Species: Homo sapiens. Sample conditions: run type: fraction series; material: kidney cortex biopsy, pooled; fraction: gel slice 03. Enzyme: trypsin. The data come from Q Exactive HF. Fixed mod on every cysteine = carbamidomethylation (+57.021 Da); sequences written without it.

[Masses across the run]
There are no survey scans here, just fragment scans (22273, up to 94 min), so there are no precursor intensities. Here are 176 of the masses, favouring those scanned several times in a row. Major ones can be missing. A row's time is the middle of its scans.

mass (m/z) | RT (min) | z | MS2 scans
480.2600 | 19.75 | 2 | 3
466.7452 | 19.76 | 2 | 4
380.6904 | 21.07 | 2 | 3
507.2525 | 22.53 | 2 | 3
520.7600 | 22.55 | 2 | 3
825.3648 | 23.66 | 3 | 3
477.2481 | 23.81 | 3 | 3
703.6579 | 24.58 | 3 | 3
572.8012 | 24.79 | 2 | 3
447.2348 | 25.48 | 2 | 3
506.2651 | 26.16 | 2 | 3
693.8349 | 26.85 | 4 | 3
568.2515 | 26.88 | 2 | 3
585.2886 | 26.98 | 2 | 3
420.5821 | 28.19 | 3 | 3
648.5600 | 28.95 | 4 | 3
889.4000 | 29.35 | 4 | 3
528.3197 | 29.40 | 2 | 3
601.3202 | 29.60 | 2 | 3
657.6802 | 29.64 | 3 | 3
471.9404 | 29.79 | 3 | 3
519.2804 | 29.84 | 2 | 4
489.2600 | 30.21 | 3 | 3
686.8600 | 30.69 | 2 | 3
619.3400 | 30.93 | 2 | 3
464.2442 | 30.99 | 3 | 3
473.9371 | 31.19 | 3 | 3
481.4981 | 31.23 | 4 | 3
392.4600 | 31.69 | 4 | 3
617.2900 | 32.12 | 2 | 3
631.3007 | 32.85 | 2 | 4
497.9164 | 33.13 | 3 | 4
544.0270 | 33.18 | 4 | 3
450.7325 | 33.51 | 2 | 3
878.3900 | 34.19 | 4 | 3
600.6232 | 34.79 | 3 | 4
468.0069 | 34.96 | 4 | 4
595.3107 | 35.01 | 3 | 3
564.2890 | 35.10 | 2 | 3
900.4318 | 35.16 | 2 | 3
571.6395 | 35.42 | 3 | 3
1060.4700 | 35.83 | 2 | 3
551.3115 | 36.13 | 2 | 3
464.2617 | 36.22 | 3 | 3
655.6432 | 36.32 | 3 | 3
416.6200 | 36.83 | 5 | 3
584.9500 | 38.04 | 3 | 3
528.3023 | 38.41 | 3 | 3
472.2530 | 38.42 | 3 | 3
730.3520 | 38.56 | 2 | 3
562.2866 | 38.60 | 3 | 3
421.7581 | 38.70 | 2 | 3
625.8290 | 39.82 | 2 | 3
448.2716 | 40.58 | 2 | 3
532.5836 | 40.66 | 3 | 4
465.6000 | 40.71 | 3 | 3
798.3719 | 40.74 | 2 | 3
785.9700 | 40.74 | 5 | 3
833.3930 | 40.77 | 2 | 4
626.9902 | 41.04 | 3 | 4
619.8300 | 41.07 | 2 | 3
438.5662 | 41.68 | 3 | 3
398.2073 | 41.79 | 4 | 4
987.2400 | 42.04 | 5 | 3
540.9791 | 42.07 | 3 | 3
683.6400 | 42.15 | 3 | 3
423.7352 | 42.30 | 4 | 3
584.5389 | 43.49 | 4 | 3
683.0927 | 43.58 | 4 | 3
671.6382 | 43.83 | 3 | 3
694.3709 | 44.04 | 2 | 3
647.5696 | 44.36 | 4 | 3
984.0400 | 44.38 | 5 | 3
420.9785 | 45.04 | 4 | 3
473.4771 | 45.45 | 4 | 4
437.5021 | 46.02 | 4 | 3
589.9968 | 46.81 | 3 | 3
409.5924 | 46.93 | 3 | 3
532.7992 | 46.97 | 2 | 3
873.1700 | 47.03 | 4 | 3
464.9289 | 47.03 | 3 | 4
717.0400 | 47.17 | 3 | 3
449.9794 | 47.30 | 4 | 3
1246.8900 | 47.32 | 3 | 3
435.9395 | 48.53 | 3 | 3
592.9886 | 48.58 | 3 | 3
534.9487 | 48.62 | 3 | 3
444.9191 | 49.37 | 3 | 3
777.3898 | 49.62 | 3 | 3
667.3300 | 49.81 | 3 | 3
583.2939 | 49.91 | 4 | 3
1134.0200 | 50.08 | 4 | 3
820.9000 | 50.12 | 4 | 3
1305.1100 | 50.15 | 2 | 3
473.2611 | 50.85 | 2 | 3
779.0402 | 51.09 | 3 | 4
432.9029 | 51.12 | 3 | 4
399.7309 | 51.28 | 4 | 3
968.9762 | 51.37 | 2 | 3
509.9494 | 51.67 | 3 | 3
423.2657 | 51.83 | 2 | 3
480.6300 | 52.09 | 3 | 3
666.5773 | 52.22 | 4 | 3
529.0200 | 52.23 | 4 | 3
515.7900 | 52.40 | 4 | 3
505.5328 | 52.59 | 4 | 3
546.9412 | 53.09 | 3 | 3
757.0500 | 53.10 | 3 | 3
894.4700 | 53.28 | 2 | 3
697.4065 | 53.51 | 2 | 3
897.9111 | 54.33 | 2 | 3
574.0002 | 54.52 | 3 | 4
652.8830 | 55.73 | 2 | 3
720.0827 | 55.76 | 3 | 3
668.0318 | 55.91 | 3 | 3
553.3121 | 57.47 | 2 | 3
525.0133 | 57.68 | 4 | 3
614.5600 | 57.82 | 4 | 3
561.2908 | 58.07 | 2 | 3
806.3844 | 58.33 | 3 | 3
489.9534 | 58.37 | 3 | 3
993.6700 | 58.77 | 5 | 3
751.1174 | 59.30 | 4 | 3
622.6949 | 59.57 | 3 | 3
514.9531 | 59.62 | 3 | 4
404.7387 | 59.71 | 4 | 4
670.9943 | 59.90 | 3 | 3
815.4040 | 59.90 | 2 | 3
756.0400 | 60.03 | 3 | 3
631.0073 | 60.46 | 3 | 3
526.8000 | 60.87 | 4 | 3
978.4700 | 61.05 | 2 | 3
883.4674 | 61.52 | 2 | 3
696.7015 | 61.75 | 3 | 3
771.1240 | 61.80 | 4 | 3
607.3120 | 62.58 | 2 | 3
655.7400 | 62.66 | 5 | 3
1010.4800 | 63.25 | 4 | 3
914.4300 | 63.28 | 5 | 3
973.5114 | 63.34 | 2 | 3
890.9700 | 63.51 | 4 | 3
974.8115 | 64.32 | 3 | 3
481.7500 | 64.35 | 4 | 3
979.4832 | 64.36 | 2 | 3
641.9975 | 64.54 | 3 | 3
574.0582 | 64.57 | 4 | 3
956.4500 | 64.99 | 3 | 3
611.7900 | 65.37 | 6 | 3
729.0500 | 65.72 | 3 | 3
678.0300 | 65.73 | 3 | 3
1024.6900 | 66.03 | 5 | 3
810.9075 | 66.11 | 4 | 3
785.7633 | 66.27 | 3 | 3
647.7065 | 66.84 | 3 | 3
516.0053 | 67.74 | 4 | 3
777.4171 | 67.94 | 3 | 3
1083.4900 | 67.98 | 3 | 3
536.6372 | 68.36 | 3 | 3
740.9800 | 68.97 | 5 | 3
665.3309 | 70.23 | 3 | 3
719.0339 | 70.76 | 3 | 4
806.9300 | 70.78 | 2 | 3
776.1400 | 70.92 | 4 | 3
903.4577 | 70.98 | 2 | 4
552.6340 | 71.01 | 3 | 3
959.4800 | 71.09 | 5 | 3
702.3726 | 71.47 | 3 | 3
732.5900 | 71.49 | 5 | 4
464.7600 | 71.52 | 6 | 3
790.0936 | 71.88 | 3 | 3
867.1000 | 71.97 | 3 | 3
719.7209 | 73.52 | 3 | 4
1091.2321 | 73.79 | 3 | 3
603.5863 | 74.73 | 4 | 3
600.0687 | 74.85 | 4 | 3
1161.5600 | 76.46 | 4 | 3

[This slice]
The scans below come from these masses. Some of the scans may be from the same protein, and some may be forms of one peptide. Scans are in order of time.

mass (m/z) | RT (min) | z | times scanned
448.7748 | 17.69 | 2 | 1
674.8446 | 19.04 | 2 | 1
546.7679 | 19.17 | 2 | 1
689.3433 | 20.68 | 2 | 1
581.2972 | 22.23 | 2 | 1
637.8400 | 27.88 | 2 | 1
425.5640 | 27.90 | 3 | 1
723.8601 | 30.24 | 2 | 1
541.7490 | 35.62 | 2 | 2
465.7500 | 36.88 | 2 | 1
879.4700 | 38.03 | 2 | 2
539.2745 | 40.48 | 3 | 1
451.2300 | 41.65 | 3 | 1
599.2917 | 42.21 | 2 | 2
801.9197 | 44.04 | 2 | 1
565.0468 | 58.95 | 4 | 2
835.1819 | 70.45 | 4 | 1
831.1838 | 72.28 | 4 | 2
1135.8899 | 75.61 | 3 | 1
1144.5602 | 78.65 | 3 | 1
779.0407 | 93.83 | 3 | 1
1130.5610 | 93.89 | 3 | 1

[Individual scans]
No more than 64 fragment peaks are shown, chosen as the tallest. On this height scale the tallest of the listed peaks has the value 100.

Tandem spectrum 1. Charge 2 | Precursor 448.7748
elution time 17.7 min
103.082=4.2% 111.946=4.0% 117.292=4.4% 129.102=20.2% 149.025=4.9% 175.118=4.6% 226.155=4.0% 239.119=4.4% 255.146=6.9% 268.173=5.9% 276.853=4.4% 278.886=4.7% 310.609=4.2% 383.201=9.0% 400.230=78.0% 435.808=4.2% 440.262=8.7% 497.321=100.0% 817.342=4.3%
Leading candidate: RKDPKPR, 0.75; alternatively something else, 0.25
Annotation:
- 175.12: y1
- 497.32: y4
- 400.23: b3
- 255.15: y2-17
- 268.17: b2-17
- 383.20: b3-17
- 440.26: prec-17^2
- 226.16: int. PK

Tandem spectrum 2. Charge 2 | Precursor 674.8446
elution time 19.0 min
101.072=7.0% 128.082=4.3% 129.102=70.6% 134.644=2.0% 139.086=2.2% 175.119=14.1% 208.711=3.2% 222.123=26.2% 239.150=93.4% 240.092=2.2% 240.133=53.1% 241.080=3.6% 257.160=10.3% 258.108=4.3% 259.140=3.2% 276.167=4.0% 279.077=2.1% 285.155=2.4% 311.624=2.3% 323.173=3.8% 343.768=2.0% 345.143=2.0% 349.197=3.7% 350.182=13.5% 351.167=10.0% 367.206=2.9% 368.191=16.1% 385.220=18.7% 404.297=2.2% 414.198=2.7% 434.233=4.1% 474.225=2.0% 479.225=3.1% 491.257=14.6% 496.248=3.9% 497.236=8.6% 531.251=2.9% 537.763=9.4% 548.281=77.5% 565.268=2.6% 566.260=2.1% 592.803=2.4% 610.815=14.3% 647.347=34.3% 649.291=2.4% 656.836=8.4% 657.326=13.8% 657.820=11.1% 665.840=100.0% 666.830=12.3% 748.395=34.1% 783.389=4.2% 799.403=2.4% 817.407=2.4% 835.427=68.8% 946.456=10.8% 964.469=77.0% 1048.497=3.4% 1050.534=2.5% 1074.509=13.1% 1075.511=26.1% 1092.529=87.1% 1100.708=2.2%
Leading candidate: QKQESTVGGGTTR, 0.99
Annotation:
- 175.12: y1
- 276.17: y2
- 434.23: y4
- 491.26: y5
- 548.28: y6
- 647.35: y7
- 748.40: y8
- 835.43: y9
- 964.47: y10
- 1092.53: y11
- 610.82: y12^2
- 257.16: b2
- 385.22: b3
- 259.14: y2-17
- 531.25: y6-17
- 946.46: y10-18
- 1074.51: y11-18
- 1075.51: y11-17
- 537.76: y11-18^2
- 239.15: b2-18
- 240.13: b2-17
- 367.21: b3-18
- 368.19: b3-17
- 496.25: b4-18
- 497.24: b4-17
- 101.07: a1
- 665.84: prec-18^2
- 258.11: int. QE
- 345.14: int. QES

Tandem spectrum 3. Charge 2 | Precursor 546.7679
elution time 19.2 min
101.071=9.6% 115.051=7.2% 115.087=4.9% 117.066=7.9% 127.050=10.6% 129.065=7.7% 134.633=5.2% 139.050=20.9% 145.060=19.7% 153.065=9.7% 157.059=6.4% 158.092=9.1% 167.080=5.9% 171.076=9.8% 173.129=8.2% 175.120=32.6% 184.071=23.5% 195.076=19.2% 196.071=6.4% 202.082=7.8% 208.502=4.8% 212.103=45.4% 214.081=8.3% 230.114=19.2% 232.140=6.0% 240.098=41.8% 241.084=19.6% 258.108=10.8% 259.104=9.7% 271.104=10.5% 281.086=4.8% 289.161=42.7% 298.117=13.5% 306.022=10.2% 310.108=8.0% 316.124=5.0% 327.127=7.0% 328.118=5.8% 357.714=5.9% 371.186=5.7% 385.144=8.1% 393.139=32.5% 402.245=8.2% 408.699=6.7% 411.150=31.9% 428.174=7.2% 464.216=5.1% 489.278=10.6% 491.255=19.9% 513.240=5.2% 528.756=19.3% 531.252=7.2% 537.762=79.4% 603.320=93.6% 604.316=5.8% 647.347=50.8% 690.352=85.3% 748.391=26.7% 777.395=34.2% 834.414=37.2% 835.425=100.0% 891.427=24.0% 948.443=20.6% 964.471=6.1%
Compared with scan 2, this peptide measures about 256.15 Da lighter. Recurring here: scan 2's y1, y5, y7, y8, y9 and y10.
Leading candidate: QESTVGGGTTR, 0.99
Annotation:
- 175.12: y1
- 491.26: y5
- 647.35: y7
- 748.39: y8
- 835.43: y9
- 964.47: y10
- 258.11: b2
- 158.09: y1-17
- 531.25: y6-17
- 240.10: b2-18
- 241.08: b2-17
- 327.13: b3-18
- 328.12: b3-17
- 428.17: b4-18
- 101.07: a1
- 230.11: a2
- 537.76: prec-18^2

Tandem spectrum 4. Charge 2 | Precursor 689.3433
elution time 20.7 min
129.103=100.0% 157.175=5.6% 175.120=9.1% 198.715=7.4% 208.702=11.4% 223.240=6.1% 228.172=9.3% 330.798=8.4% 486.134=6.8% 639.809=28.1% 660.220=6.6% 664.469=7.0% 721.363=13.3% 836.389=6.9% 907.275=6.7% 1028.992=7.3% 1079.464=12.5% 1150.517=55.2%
Leading candidate: VKADQDSEAMKR, 0.99
Annotation:
- 175.12: y1
- 721.36: y6
- 836.39: y7
- 1079.46: y9
- 1150.52: y10
- 639.81: y11^2
- 228.17: b2

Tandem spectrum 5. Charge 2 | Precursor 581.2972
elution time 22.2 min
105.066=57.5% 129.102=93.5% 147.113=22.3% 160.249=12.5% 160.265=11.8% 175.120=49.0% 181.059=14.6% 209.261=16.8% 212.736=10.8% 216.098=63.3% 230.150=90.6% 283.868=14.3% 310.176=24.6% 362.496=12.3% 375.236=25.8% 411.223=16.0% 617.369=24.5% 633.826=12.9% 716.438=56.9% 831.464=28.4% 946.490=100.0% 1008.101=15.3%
Leading candidate: SQDDVNKISR, 0.99
Annotation:
- 175.12: y1
- 375.24: y3
- 617.37: y5
- 716.44: y6
- 831.46: y7
- 946.49: y8
- 216.10: b2

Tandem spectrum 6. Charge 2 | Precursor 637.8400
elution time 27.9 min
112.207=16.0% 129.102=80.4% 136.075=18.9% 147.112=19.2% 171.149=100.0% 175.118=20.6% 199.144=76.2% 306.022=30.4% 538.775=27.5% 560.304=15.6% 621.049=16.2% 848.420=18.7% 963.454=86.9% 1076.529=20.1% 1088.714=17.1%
Leading candidate: VVIDCKQVGEK, 0.99
Annotation:
- 147.11: y1
- 560.30: y5
- 848.42: y7
- 963.45: y8
- 1076.53: y9
- 538.78: y9^2
- 199.14: b2
- 129.10: y1-18
- 171.15: a2

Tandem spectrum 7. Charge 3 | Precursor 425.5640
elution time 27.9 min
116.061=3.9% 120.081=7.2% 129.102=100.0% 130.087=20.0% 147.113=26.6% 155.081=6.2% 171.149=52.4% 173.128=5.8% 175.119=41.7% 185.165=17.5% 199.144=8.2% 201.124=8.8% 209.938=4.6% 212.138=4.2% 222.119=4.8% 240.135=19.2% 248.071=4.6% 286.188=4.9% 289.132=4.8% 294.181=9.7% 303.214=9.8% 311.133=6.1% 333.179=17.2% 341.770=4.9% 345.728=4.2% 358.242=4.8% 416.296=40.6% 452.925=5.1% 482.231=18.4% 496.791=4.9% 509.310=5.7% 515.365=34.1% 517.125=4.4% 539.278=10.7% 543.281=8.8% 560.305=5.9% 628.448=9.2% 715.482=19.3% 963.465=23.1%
The same neutral mass as scan 6, in a different charge state and at about the same time. The peaks in common include that scan's b2, y1, y5 and y8.
Leading candidate: VVIDCKQVGEK, 0.99
Annotation:
- 147.11: y1
- 333.18: y3
- 560.31: y5
- 963.47: y8
- 482.23: y8^2
- 199.14: b2
- 129.10: y1-18
- 130.09: y1-17
- 543.28: y5-17
- 171.15: a2

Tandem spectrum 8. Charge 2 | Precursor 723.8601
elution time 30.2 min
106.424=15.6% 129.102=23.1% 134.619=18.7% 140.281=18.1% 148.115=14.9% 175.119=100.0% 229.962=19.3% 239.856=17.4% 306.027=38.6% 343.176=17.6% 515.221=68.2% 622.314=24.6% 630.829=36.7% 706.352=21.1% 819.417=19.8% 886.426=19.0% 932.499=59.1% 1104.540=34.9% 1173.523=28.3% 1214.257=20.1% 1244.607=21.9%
Leading candidate: GERGDLQSQAMVR, 0.99
Annotation:
- 175.12: y1
- 819.42: y7
- 932.50: y8
- 1104.54: y10
- 630.83: y11^2
- 343.18: b3
- 515.22: b5
- 1173.52: b11
- 622.31: y11-17^2

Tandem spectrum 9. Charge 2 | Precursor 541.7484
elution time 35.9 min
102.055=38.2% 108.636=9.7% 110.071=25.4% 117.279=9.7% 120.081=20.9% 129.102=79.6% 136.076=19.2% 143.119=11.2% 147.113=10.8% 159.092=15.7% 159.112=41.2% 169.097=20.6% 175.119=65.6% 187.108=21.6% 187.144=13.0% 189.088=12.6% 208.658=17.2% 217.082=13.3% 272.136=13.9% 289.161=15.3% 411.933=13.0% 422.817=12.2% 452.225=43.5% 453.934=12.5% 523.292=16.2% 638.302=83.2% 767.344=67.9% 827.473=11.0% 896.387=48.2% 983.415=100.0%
Leading candidate: VSEEWYNR, 0.99
Annotation:
- 175.12: y1
- 289.16: y2
- 452.23: y3
- 638.30: y4
- 767.34: y5
- 896.39: y6
- 983.42: y7
- 187.11: b2
- 272.14: y2-17
- 169.10: b2-18
- 159.11: a2
- 189.09: int. SE-28
- 217.08: int. SE
- 102.06: Imm-E
- 136.08: Imm-Y
- 159.09: Imm-W

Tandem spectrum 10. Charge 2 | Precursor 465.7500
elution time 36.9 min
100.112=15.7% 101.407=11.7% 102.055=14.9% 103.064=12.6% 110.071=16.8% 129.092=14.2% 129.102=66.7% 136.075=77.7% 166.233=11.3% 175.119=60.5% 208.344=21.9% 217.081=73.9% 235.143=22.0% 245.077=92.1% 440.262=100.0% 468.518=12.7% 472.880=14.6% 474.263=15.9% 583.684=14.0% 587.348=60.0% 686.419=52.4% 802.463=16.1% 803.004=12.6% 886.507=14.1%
Leading candidate: DEVIEAVR, 0.80; alternatively something else, 0.20
Annotation:
- 175.12: y1
- 474.26: y4
- 587.35: y5
- 686.42: y6
- 245.08: b2
- 217.08: a2
- 102.06: Imm-E

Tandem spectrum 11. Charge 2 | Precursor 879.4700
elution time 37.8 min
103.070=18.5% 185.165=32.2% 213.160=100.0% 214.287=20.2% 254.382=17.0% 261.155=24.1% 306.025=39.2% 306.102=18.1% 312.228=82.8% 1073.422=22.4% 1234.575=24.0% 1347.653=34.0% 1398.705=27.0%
Leading candidate: VIVVITDGRSQDDVNK, 0.90
Annotation:
- 261.16: y2
- 1234.58: y11
- 1347.65: y12
- 213.16: b2
- 312.23: b3
- 1398.71: b13
- 185.17: a2

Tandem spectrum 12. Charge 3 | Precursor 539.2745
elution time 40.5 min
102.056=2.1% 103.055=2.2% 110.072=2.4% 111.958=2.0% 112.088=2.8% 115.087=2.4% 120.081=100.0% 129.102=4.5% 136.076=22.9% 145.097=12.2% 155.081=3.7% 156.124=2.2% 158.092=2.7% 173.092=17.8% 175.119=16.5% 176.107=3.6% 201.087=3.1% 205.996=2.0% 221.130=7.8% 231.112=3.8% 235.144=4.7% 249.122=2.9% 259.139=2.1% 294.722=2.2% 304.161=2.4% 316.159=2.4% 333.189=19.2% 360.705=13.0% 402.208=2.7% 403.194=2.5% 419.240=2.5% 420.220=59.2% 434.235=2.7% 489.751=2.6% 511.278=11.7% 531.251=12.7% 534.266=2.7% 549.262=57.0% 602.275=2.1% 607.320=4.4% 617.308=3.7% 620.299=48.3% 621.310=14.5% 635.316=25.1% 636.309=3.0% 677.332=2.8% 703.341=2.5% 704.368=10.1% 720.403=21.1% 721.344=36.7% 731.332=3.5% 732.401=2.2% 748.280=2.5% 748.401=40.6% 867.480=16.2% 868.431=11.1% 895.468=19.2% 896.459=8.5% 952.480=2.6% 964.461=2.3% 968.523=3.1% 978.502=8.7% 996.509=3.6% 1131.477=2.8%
Leading candidate: YVRDTLFTAESGTR, 0.99
Annotation:
- 175.12: y1
- 333.19: y3
- 420.22: y4
- 549.26: y5
- 620.30: y6
- 721.34: y7
- 677.33: y12^2
- 419.24: b3
- 534.27: b4
- 635.32: b5
- 748.40: b6
- 895.47: b7
- 996.51: b8
- 158.09: y1-17
- 259.14: y2-17
- 316.16: y3-17
- 403.19: y4-17
- 531.25: y5-18
- 703.34: y7-18
- 964.46: y9-17
- 402.21: b3-17
- 617.31: b5-18
- 978.50: b8-18
- 489.75: b8-18^2
- 235.14: a2
- 607.32: a5
- 720.40: a6
- 968.52: a8
- 145.10: int. TA-28
- 155.08: int. TA-18
- 173.09: int. TA
- 201.09: int. AE
- 221.13: int. FT-28
- 231.11: int. FT-18
- 249.12: int. FT
- 102.06: Imm-E
- 112.09: Imm-R-17
- 120.08: Imm-F
- 136.08: Imm-Y

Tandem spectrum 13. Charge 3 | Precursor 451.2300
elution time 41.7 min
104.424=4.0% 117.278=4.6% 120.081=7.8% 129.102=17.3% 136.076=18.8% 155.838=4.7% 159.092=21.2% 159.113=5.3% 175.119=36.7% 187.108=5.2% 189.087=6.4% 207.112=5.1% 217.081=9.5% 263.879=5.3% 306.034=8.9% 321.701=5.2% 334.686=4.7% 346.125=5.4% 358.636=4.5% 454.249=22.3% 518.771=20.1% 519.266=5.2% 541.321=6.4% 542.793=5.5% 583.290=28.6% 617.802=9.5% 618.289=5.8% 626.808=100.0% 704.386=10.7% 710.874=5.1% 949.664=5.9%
Leading candidate: VSEEWYNRLR, 0.99
Annotation:
- 175.12: y1
- 454.25: y6^2
- 518.77: y7^2
- 583.29: y8^2
- 626.81: y9^2
- 187.11: b2
- 541.32: y4-17
- 704.39: y5-17
- 617.80: y9-18^2
- 618.29: y9-17^2
- 159.11: a2
- 189.09: int. SE-28
- 217.08: int. SE
- 346.13: int. SEE
- 136.08: Imm-Y
- 159.09: Imm-W

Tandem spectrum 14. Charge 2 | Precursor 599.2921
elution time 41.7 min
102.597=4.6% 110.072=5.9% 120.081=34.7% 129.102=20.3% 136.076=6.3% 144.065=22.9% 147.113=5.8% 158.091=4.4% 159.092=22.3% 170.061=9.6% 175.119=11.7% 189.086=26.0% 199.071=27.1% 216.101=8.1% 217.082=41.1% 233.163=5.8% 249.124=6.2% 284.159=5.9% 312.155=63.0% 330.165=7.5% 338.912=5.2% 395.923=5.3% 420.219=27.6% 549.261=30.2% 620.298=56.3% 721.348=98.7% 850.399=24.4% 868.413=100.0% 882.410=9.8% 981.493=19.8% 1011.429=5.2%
Relative to scan 12, the neutral mass is about 418.23 Da lighter. Recurring here: that scan's y1, y4, y5, y6 and y7. Shifted by that mass: that scan's b5 to 217.08 (b2 here), b6 to 330.17 (b3 here).
Leading candidate: DTLFTAESGTR, 0.99
Annotation:
- 175.12: y1
- 420.22: y4
- 549.26: y5
- 620.30: y6
- 721.35: y7
- 868.41: y8
- 981.49: y9
- 217.08: b2
- 330.17: b3
- 158.09: y1-17
- 850.40: y8-18
- 199.07: b2-18
- 312.16: b3-18
- 189.09: a2
- 249.12: int. FT
- 120.08: Imm-F

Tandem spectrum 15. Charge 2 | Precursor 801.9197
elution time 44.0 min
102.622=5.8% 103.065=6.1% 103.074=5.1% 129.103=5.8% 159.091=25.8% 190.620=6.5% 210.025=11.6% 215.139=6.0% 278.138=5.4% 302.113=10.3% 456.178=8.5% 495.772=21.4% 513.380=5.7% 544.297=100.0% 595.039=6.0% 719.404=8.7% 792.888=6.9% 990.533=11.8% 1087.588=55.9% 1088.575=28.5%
Leading candidate: ITWDPPSSPVKGYR, 0.60; alternatively something else, 0.40
Annotation:
- 990.53: y9
- 495.77: y9^2
- 1087.59: y10
- 544.30: y10^2
- 215.14: b2
- 302.11: int. WD
- 159.09: Imm-W

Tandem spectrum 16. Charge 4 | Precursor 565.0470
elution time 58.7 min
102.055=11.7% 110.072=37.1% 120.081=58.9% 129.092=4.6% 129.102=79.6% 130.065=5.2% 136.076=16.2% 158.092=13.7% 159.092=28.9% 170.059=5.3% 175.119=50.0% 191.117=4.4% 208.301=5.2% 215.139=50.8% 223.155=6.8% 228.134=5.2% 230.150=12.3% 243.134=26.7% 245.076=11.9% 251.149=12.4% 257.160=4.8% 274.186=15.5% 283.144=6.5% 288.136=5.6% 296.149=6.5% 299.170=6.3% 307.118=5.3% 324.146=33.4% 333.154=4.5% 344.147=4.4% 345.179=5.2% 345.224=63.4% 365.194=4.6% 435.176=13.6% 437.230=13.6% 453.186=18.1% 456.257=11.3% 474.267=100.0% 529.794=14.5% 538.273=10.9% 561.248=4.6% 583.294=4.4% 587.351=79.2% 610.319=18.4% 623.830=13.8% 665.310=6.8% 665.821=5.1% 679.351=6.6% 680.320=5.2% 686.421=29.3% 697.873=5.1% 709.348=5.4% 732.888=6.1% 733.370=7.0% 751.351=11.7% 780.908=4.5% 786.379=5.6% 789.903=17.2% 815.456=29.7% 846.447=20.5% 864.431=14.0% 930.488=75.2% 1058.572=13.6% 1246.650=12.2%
Leading candidate: IEWHLNAFSTKDEVIEAVR, 0.99
Annotation:
- 175.12: y1
- 274.19: y2
- 345.22: y3
- 474.27: y4
- 587.35: y5
- 686.42: y6
- 815.46: y7
- 930.49: y8
- 1058.57: y9
- 529.79: y9^2
- 1246.65: y11
- 623.83: y11^2
- 732.89: y13^2
- 789.90: y14^2
- 846.45: y15^2
- 610.32: y16^3
- 243.13: b2
- 679.35: b5
- 864.43: b7
- 786.38: b13^2
- 158.09: y1-17
- 257.16: y2-17
- 456.26: y4-18
- 780.91: y14-18^2
- 215.14: a2
- 223.16: int. HL-28
- 228.13: int. LN
- 230.15: int. TK
- 245.08: int. DE
- 251.15: int. HL
- 296.15: int. WH-28
- 299.17: int. LNA
- 324.15: int. WH
- 333.15: int. NAF
- 344.15: int. DEV
- 365.19: int. HLN
- 435.18: int. EWH-18
- 437.23: int. WHL
- 453.19: int. EWH
- 102.06: Imm-E
- 110.07: Imm-H
- 120.08: Imm-F
- 159.09: Imm-W

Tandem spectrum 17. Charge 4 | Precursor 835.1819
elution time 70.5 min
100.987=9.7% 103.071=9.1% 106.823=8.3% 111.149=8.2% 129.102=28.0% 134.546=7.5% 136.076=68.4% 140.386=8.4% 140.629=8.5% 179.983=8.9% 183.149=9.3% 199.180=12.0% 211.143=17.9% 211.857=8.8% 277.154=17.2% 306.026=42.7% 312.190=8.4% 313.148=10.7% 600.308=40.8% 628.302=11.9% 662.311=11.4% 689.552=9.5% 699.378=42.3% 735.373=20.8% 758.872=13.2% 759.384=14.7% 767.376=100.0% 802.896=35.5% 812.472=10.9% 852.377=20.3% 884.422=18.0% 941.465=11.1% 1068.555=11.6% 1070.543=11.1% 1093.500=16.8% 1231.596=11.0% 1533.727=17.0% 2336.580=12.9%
Leading candidate: VKWDAVPGASGYLILYAPLTEGLAGDEKEM(+15.99)K, 0.90
Annotation:
- 852.38: y7
- 1093.50: y10
- 662.31: y12^2
- 1533.73: y14
- 767.38: y14^2
- 802.90: y15^2
- 884.42: y16^2
- 600.31: b5
- 699.38: b6
- 1068.56: b11
- 1231.60: b12
- 129.10: y1-18
- 735.37: y14-64^2
- 758.87: y14-17^2
- 211.14: b2-17
- 277.15: int. YL
- 312.19: int. PLT
- 313.15: int. PGAS
- 136.08: Imm-Y

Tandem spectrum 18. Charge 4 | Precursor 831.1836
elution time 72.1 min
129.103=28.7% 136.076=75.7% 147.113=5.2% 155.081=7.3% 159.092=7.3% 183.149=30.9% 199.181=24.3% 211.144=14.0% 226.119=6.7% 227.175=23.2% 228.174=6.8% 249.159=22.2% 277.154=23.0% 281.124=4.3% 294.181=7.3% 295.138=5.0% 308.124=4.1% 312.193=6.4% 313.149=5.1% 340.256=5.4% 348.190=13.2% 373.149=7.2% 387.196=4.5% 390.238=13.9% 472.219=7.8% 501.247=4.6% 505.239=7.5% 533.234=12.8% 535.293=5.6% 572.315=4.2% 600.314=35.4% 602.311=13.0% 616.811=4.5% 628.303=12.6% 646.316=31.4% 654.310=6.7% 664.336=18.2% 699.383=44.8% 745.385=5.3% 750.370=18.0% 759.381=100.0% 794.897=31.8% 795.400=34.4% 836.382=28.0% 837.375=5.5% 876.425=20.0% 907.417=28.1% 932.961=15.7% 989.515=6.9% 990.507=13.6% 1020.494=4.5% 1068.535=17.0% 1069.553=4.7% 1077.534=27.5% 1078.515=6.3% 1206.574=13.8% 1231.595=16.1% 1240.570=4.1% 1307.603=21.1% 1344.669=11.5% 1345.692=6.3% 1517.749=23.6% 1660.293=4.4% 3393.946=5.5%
Against scan 17, this peptide measures about 15.99 Da lighter. Shared peaks include that scan's b5, b6, b11 and b12. Moved by the same mass, divided by the ion's charge: that scan's y7 to 836.38, y12^2 to 654.31, y14 to 1517.75, y14^2 to 759.38, y15^2 to 794.90.
Leading candidate: VKWDAVPGASGYLILYAPLTEGLAGDEKEMK, 0.99
Annotation:
- 147.11: y1
- 535.29: y4
- 664.34: y5
- 836.38: y7
- 907.42: y8
- 1020.49: y9
- 1077.53: y10
- 1206.57: y11
- 1307.60: y12
- 654.31: y12^2
- 1517.75: y14
- 759.38: y14^2
- 794.90: y15^2
- 876.43: y16^2
- 932.96: y17^2
- 989.52: y18^2
- 228.17: b2
- 600.31: b5
- 699.38: b6
- 1068.54: b11
- 1231.60: b12
- 1344.67: b13
- 129.10: y1-18
- 646.32: y5-18
- 750.37: y14-18^2
- 211.14: b2-17
- 572.32: a5
- 155.08: int. PG
- 199.18: int. LI-28
- 226.12: int. PGA
- 227.18: int. LI
- 249.16: int. YL-28
- 277.15: int. YL
- 294.18: int. PLT-18
- 308.12: int. SGY
- 312.19: int. PLT
- 313.15: int. PGAS
- 348.19: int. LYA
- 373.15: int. WDA
- 390.24: int. YLI
- 472.22: int. WDAV
- 501.25: int. KWDA
- 533.23: int. PGASGY
- 136.08: Imm-Y
- 159.09: Imm-W
- 795.40: y15^2 13C

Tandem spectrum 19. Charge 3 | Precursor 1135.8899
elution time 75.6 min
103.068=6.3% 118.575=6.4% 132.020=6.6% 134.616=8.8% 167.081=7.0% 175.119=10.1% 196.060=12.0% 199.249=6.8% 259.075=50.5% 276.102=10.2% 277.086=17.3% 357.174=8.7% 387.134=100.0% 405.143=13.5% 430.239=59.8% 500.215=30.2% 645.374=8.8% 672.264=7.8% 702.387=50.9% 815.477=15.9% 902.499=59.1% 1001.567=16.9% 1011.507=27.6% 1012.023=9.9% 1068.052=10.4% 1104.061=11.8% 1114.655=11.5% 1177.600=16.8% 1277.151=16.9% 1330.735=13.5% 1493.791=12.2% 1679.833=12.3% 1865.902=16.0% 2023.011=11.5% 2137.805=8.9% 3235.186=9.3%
Leading candidate: EM(+15.99)QLDGYSIFAIGVADADYSELVSIGSKPSAR, 0.99
Annotation:
- 175.12: y1
- 430.24: y4
- 645.37: y6
- 702.39: y7
- 815.48: y8
- 902.50: y9
- 1001.57: y10
- 1114.66: y11
- 1330.74: y13
- 1493.79: y14
- 1679.83: y16
- 1865.90: y18
- 1011.51: y20^2
- 1068.05: y21^2
- 1277.15: y25^2
- 277.09: b2
- 405.14: b3
- 259.08: b2-18
- 387.13: b3-18
- 500.22: b4-18
- 672.26: b6-18
- 276.10: int. M(+15.99)Q
- 357.17: int. QLD

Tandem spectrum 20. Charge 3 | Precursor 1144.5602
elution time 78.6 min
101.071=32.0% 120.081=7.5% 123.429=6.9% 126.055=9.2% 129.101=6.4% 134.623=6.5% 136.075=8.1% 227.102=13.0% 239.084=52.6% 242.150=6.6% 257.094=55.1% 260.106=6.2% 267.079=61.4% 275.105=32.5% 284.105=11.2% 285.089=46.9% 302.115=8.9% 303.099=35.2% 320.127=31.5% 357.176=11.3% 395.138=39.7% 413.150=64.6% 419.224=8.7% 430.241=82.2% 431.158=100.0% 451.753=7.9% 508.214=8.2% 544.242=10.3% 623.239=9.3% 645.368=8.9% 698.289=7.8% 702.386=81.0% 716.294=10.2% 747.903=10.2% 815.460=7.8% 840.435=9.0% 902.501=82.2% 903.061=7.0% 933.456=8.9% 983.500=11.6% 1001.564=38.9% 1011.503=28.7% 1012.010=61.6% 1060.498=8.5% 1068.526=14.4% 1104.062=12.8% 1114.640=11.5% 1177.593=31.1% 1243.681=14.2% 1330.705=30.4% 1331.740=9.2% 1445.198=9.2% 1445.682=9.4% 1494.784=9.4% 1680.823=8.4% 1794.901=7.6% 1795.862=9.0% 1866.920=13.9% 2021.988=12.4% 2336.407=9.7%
Relative to scan 19, the neutral mass is about 26.01 Da heavier. Recurring here: that scan's y4, y6, y7, y8, y9, y10, y11 and y20^2. Moved by the same mass: scan 19's b2 to 303.10, b3 to 431.16.
Leading candidate: (+42.01)-EMQLDGYSIFAIGVADADYSELVSIGSKPSAR, 0.85; alternatively something else, 0.15
Annotation:
- 430.24: y4
- 645.37: y6
- 702.39: y7
- 815.46: y8
- 902.50: y9
- 451.75: y9^2
- 1001.56: y10
- 1114.64: y11
- 1243.68: y12
- 1330.71: y13
- 840.44: y16^2
- 1794.90: y17
- 933.46: y18^2
- 2021.99: y20
- 1011.50: y20^2
- 303.10: b2
- 431.16: b3
- 544.24: b4
- 716.29: b6
- 285.09: b2-18
- 413.15: b3-18
- 698.29: b6-18
- 275.11: a2
- 242.15: int. QL
- 260.11: int. MQ
- 357.18: int. QLD
- 419.22: int. SIFA
- 101.07: Imm-Q
- 120.08: Imm-F
- 136.08: Imm-Y
- 1012.01: y20^2 13C

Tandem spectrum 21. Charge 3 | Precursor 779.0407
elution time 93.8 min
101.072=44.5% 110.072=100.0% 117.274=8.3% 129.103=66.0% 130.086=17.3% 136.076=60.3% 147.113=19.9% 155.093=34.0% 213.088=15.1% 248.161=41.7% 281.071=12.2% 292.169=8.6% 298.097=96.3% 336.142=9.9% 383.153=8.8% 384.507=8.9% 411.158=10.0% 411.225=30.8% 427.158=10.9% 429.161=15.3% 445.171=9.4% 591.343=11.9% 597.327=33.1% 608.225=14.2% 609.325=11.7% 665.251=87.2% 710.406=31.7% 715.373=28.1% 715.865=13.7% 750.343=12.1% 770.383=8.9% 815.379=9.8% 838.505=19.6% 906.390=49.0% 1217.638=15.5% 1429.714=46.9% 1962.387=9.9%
Leading candidate: HCFYGLQPDSEYKISVYTK, 0.99
Annotation:
- 147.11: y1
- 248.16: y2
- 411.23: y3
- 597.33: y5
- 710.41: y6
- 838.51: y7
- 1217.64: y10
- 609.33: y10^2
- 1429.71: y12
- 715.37: y12^2
- 298.10: b2
- 445.17: b3
- 608.23: b4
- 665.25: b5
- 906.39: b7
- 129.10: y1-18
- 130.09: y1-17
- 770.38: y13-18^2
- 427.16: b3-18
- 213.09: int. PD
- 429.16: int. PDSE
- 101.07: Imm-Q
- 110.07: Imm-H
- 136.08: Imm-Y

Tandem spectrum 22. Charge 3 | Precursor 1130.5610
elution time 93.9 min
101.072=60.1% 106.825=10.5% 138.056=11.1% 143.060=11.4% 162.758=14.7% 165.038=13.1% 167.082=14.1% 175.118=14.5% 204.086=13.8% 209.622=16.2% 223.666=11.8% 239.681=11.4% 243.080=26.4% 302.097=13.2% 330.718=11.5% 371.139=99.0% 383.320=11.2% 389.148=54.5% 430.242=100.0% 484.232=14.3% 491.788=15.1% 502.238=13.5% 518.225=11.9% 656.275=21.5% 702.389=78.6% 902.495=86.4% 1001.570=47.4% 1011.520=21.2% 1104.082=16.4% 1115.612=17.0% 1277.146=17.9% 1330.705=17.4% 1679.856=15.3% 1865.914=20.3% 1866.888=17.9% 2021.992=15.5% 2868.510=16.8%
Compared with scan 19, the neutral mass is about 15.99 Da lighter. The peaks in common include scan 19's y4, y7, y9, y10, y16, y18, y20^2 and y25^2. Moved by the same mass: that scan's b3 to 389.15.
Leading candidate: EMQLDGYSIFAIGVADADYSELVSIGSKPSAR, 0.90
Annotation:
- 175.12: y1
- 430.24: y4
- 702.39: y7
- 902.50: y9
- 1001.57: y10
- 1679.86: y16
- 1865.91: y18
- 2021.99: y20
- 1011.52: y20^2
- 1277.15: y25^2
- 389.15: b3
- 502.24: b4
- 243.08: b2-18
- 371.14: b3-18
- 484.23: b4-18
- 656.28: b6-18
- 302.10: int. DAD
- 101.07: Imm-Q

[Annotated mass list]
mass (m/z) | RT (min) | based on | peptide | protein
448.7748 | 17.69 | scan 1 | RKDPKPR (uncertain) | COL14A1, if the peptide is right
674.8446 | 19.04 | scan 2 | QKQESTVGGGTTR | COL14A1
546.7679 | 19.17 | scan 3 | QESTVGGGTTR | COL14A1
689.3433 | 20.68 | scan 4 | VKADQDSEAMKR | TLN1
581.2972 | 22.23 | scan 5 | SQDDVNKISR | COL14A1
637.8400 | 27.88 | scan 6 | VVIDCKQVGEK | COL14A1
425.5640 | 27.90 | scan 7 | VVIDCKQVGEK | COL14A1
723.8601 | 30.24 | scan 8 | GERGDLQSQAMVR | COL14A1
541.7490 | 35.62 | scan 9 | VSEEWYNR | COL14A1
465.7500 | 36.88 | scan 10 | DEVIEAVR (uncertain) | COL14A1, if the peptide is right
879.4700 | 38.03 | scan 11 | VIVVITDGRSQDDVNK | COL14A1
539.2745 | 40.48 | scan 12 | YVRDTLFTAESGTR | COL14A1
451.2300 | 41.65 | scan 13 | VSEEWYNRLR | COL14A1
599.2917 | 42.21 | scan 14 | DTLFTAESGTR | COL14A1
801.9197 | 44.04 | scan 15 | ITWDPPSSPVKGYR (uncertain) | COL14A1, if the peptide is right
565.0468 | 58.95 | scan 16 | IEWHLNAFSTKDEVIEAVR | COL14A1
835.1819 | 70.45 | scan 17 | VKWDAVPGASGYLILYAPLTEGLAGDEKEM(+15.99)K | COL14A1
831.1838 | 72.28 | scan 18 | VKWDAVPGASGYLILYAPLTEGLAGDEKEMK | COL14A1
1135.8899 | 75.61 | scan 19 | EM(+15.99)QLDGYSIFAIGVADADYSELVSIGSKPSAR | COL14A1
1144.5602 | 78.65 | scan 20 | (+42.01)-EMQLDGYSIFAIGVADADYSELVSIGSKPSAR | COL14A1
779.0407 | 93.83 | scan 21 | HCFYGLQPDSEYKISVYTK | COL14A1
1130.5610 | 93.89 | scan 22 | EMQLDGYSIFAIGVADADYSELVSIGSKPSAR | COL14A1

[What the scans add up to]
- Scans 2, 3, 5, 6, 7, 8, 9, 11, 12, 13, 14, 16, 17, 18, 19, 20, 21 and 22: 14 peptides of Collagen alpha-1(XIV) chain (COL14A1, Q05707). These scans cover residues 208-226, 461-491, 837-846, 959-990, 1118-1131, 1137-1187, 1371-1381 and 1605-1617 of its 1796 residues. Scans 1, 10 and 15 may belong here too.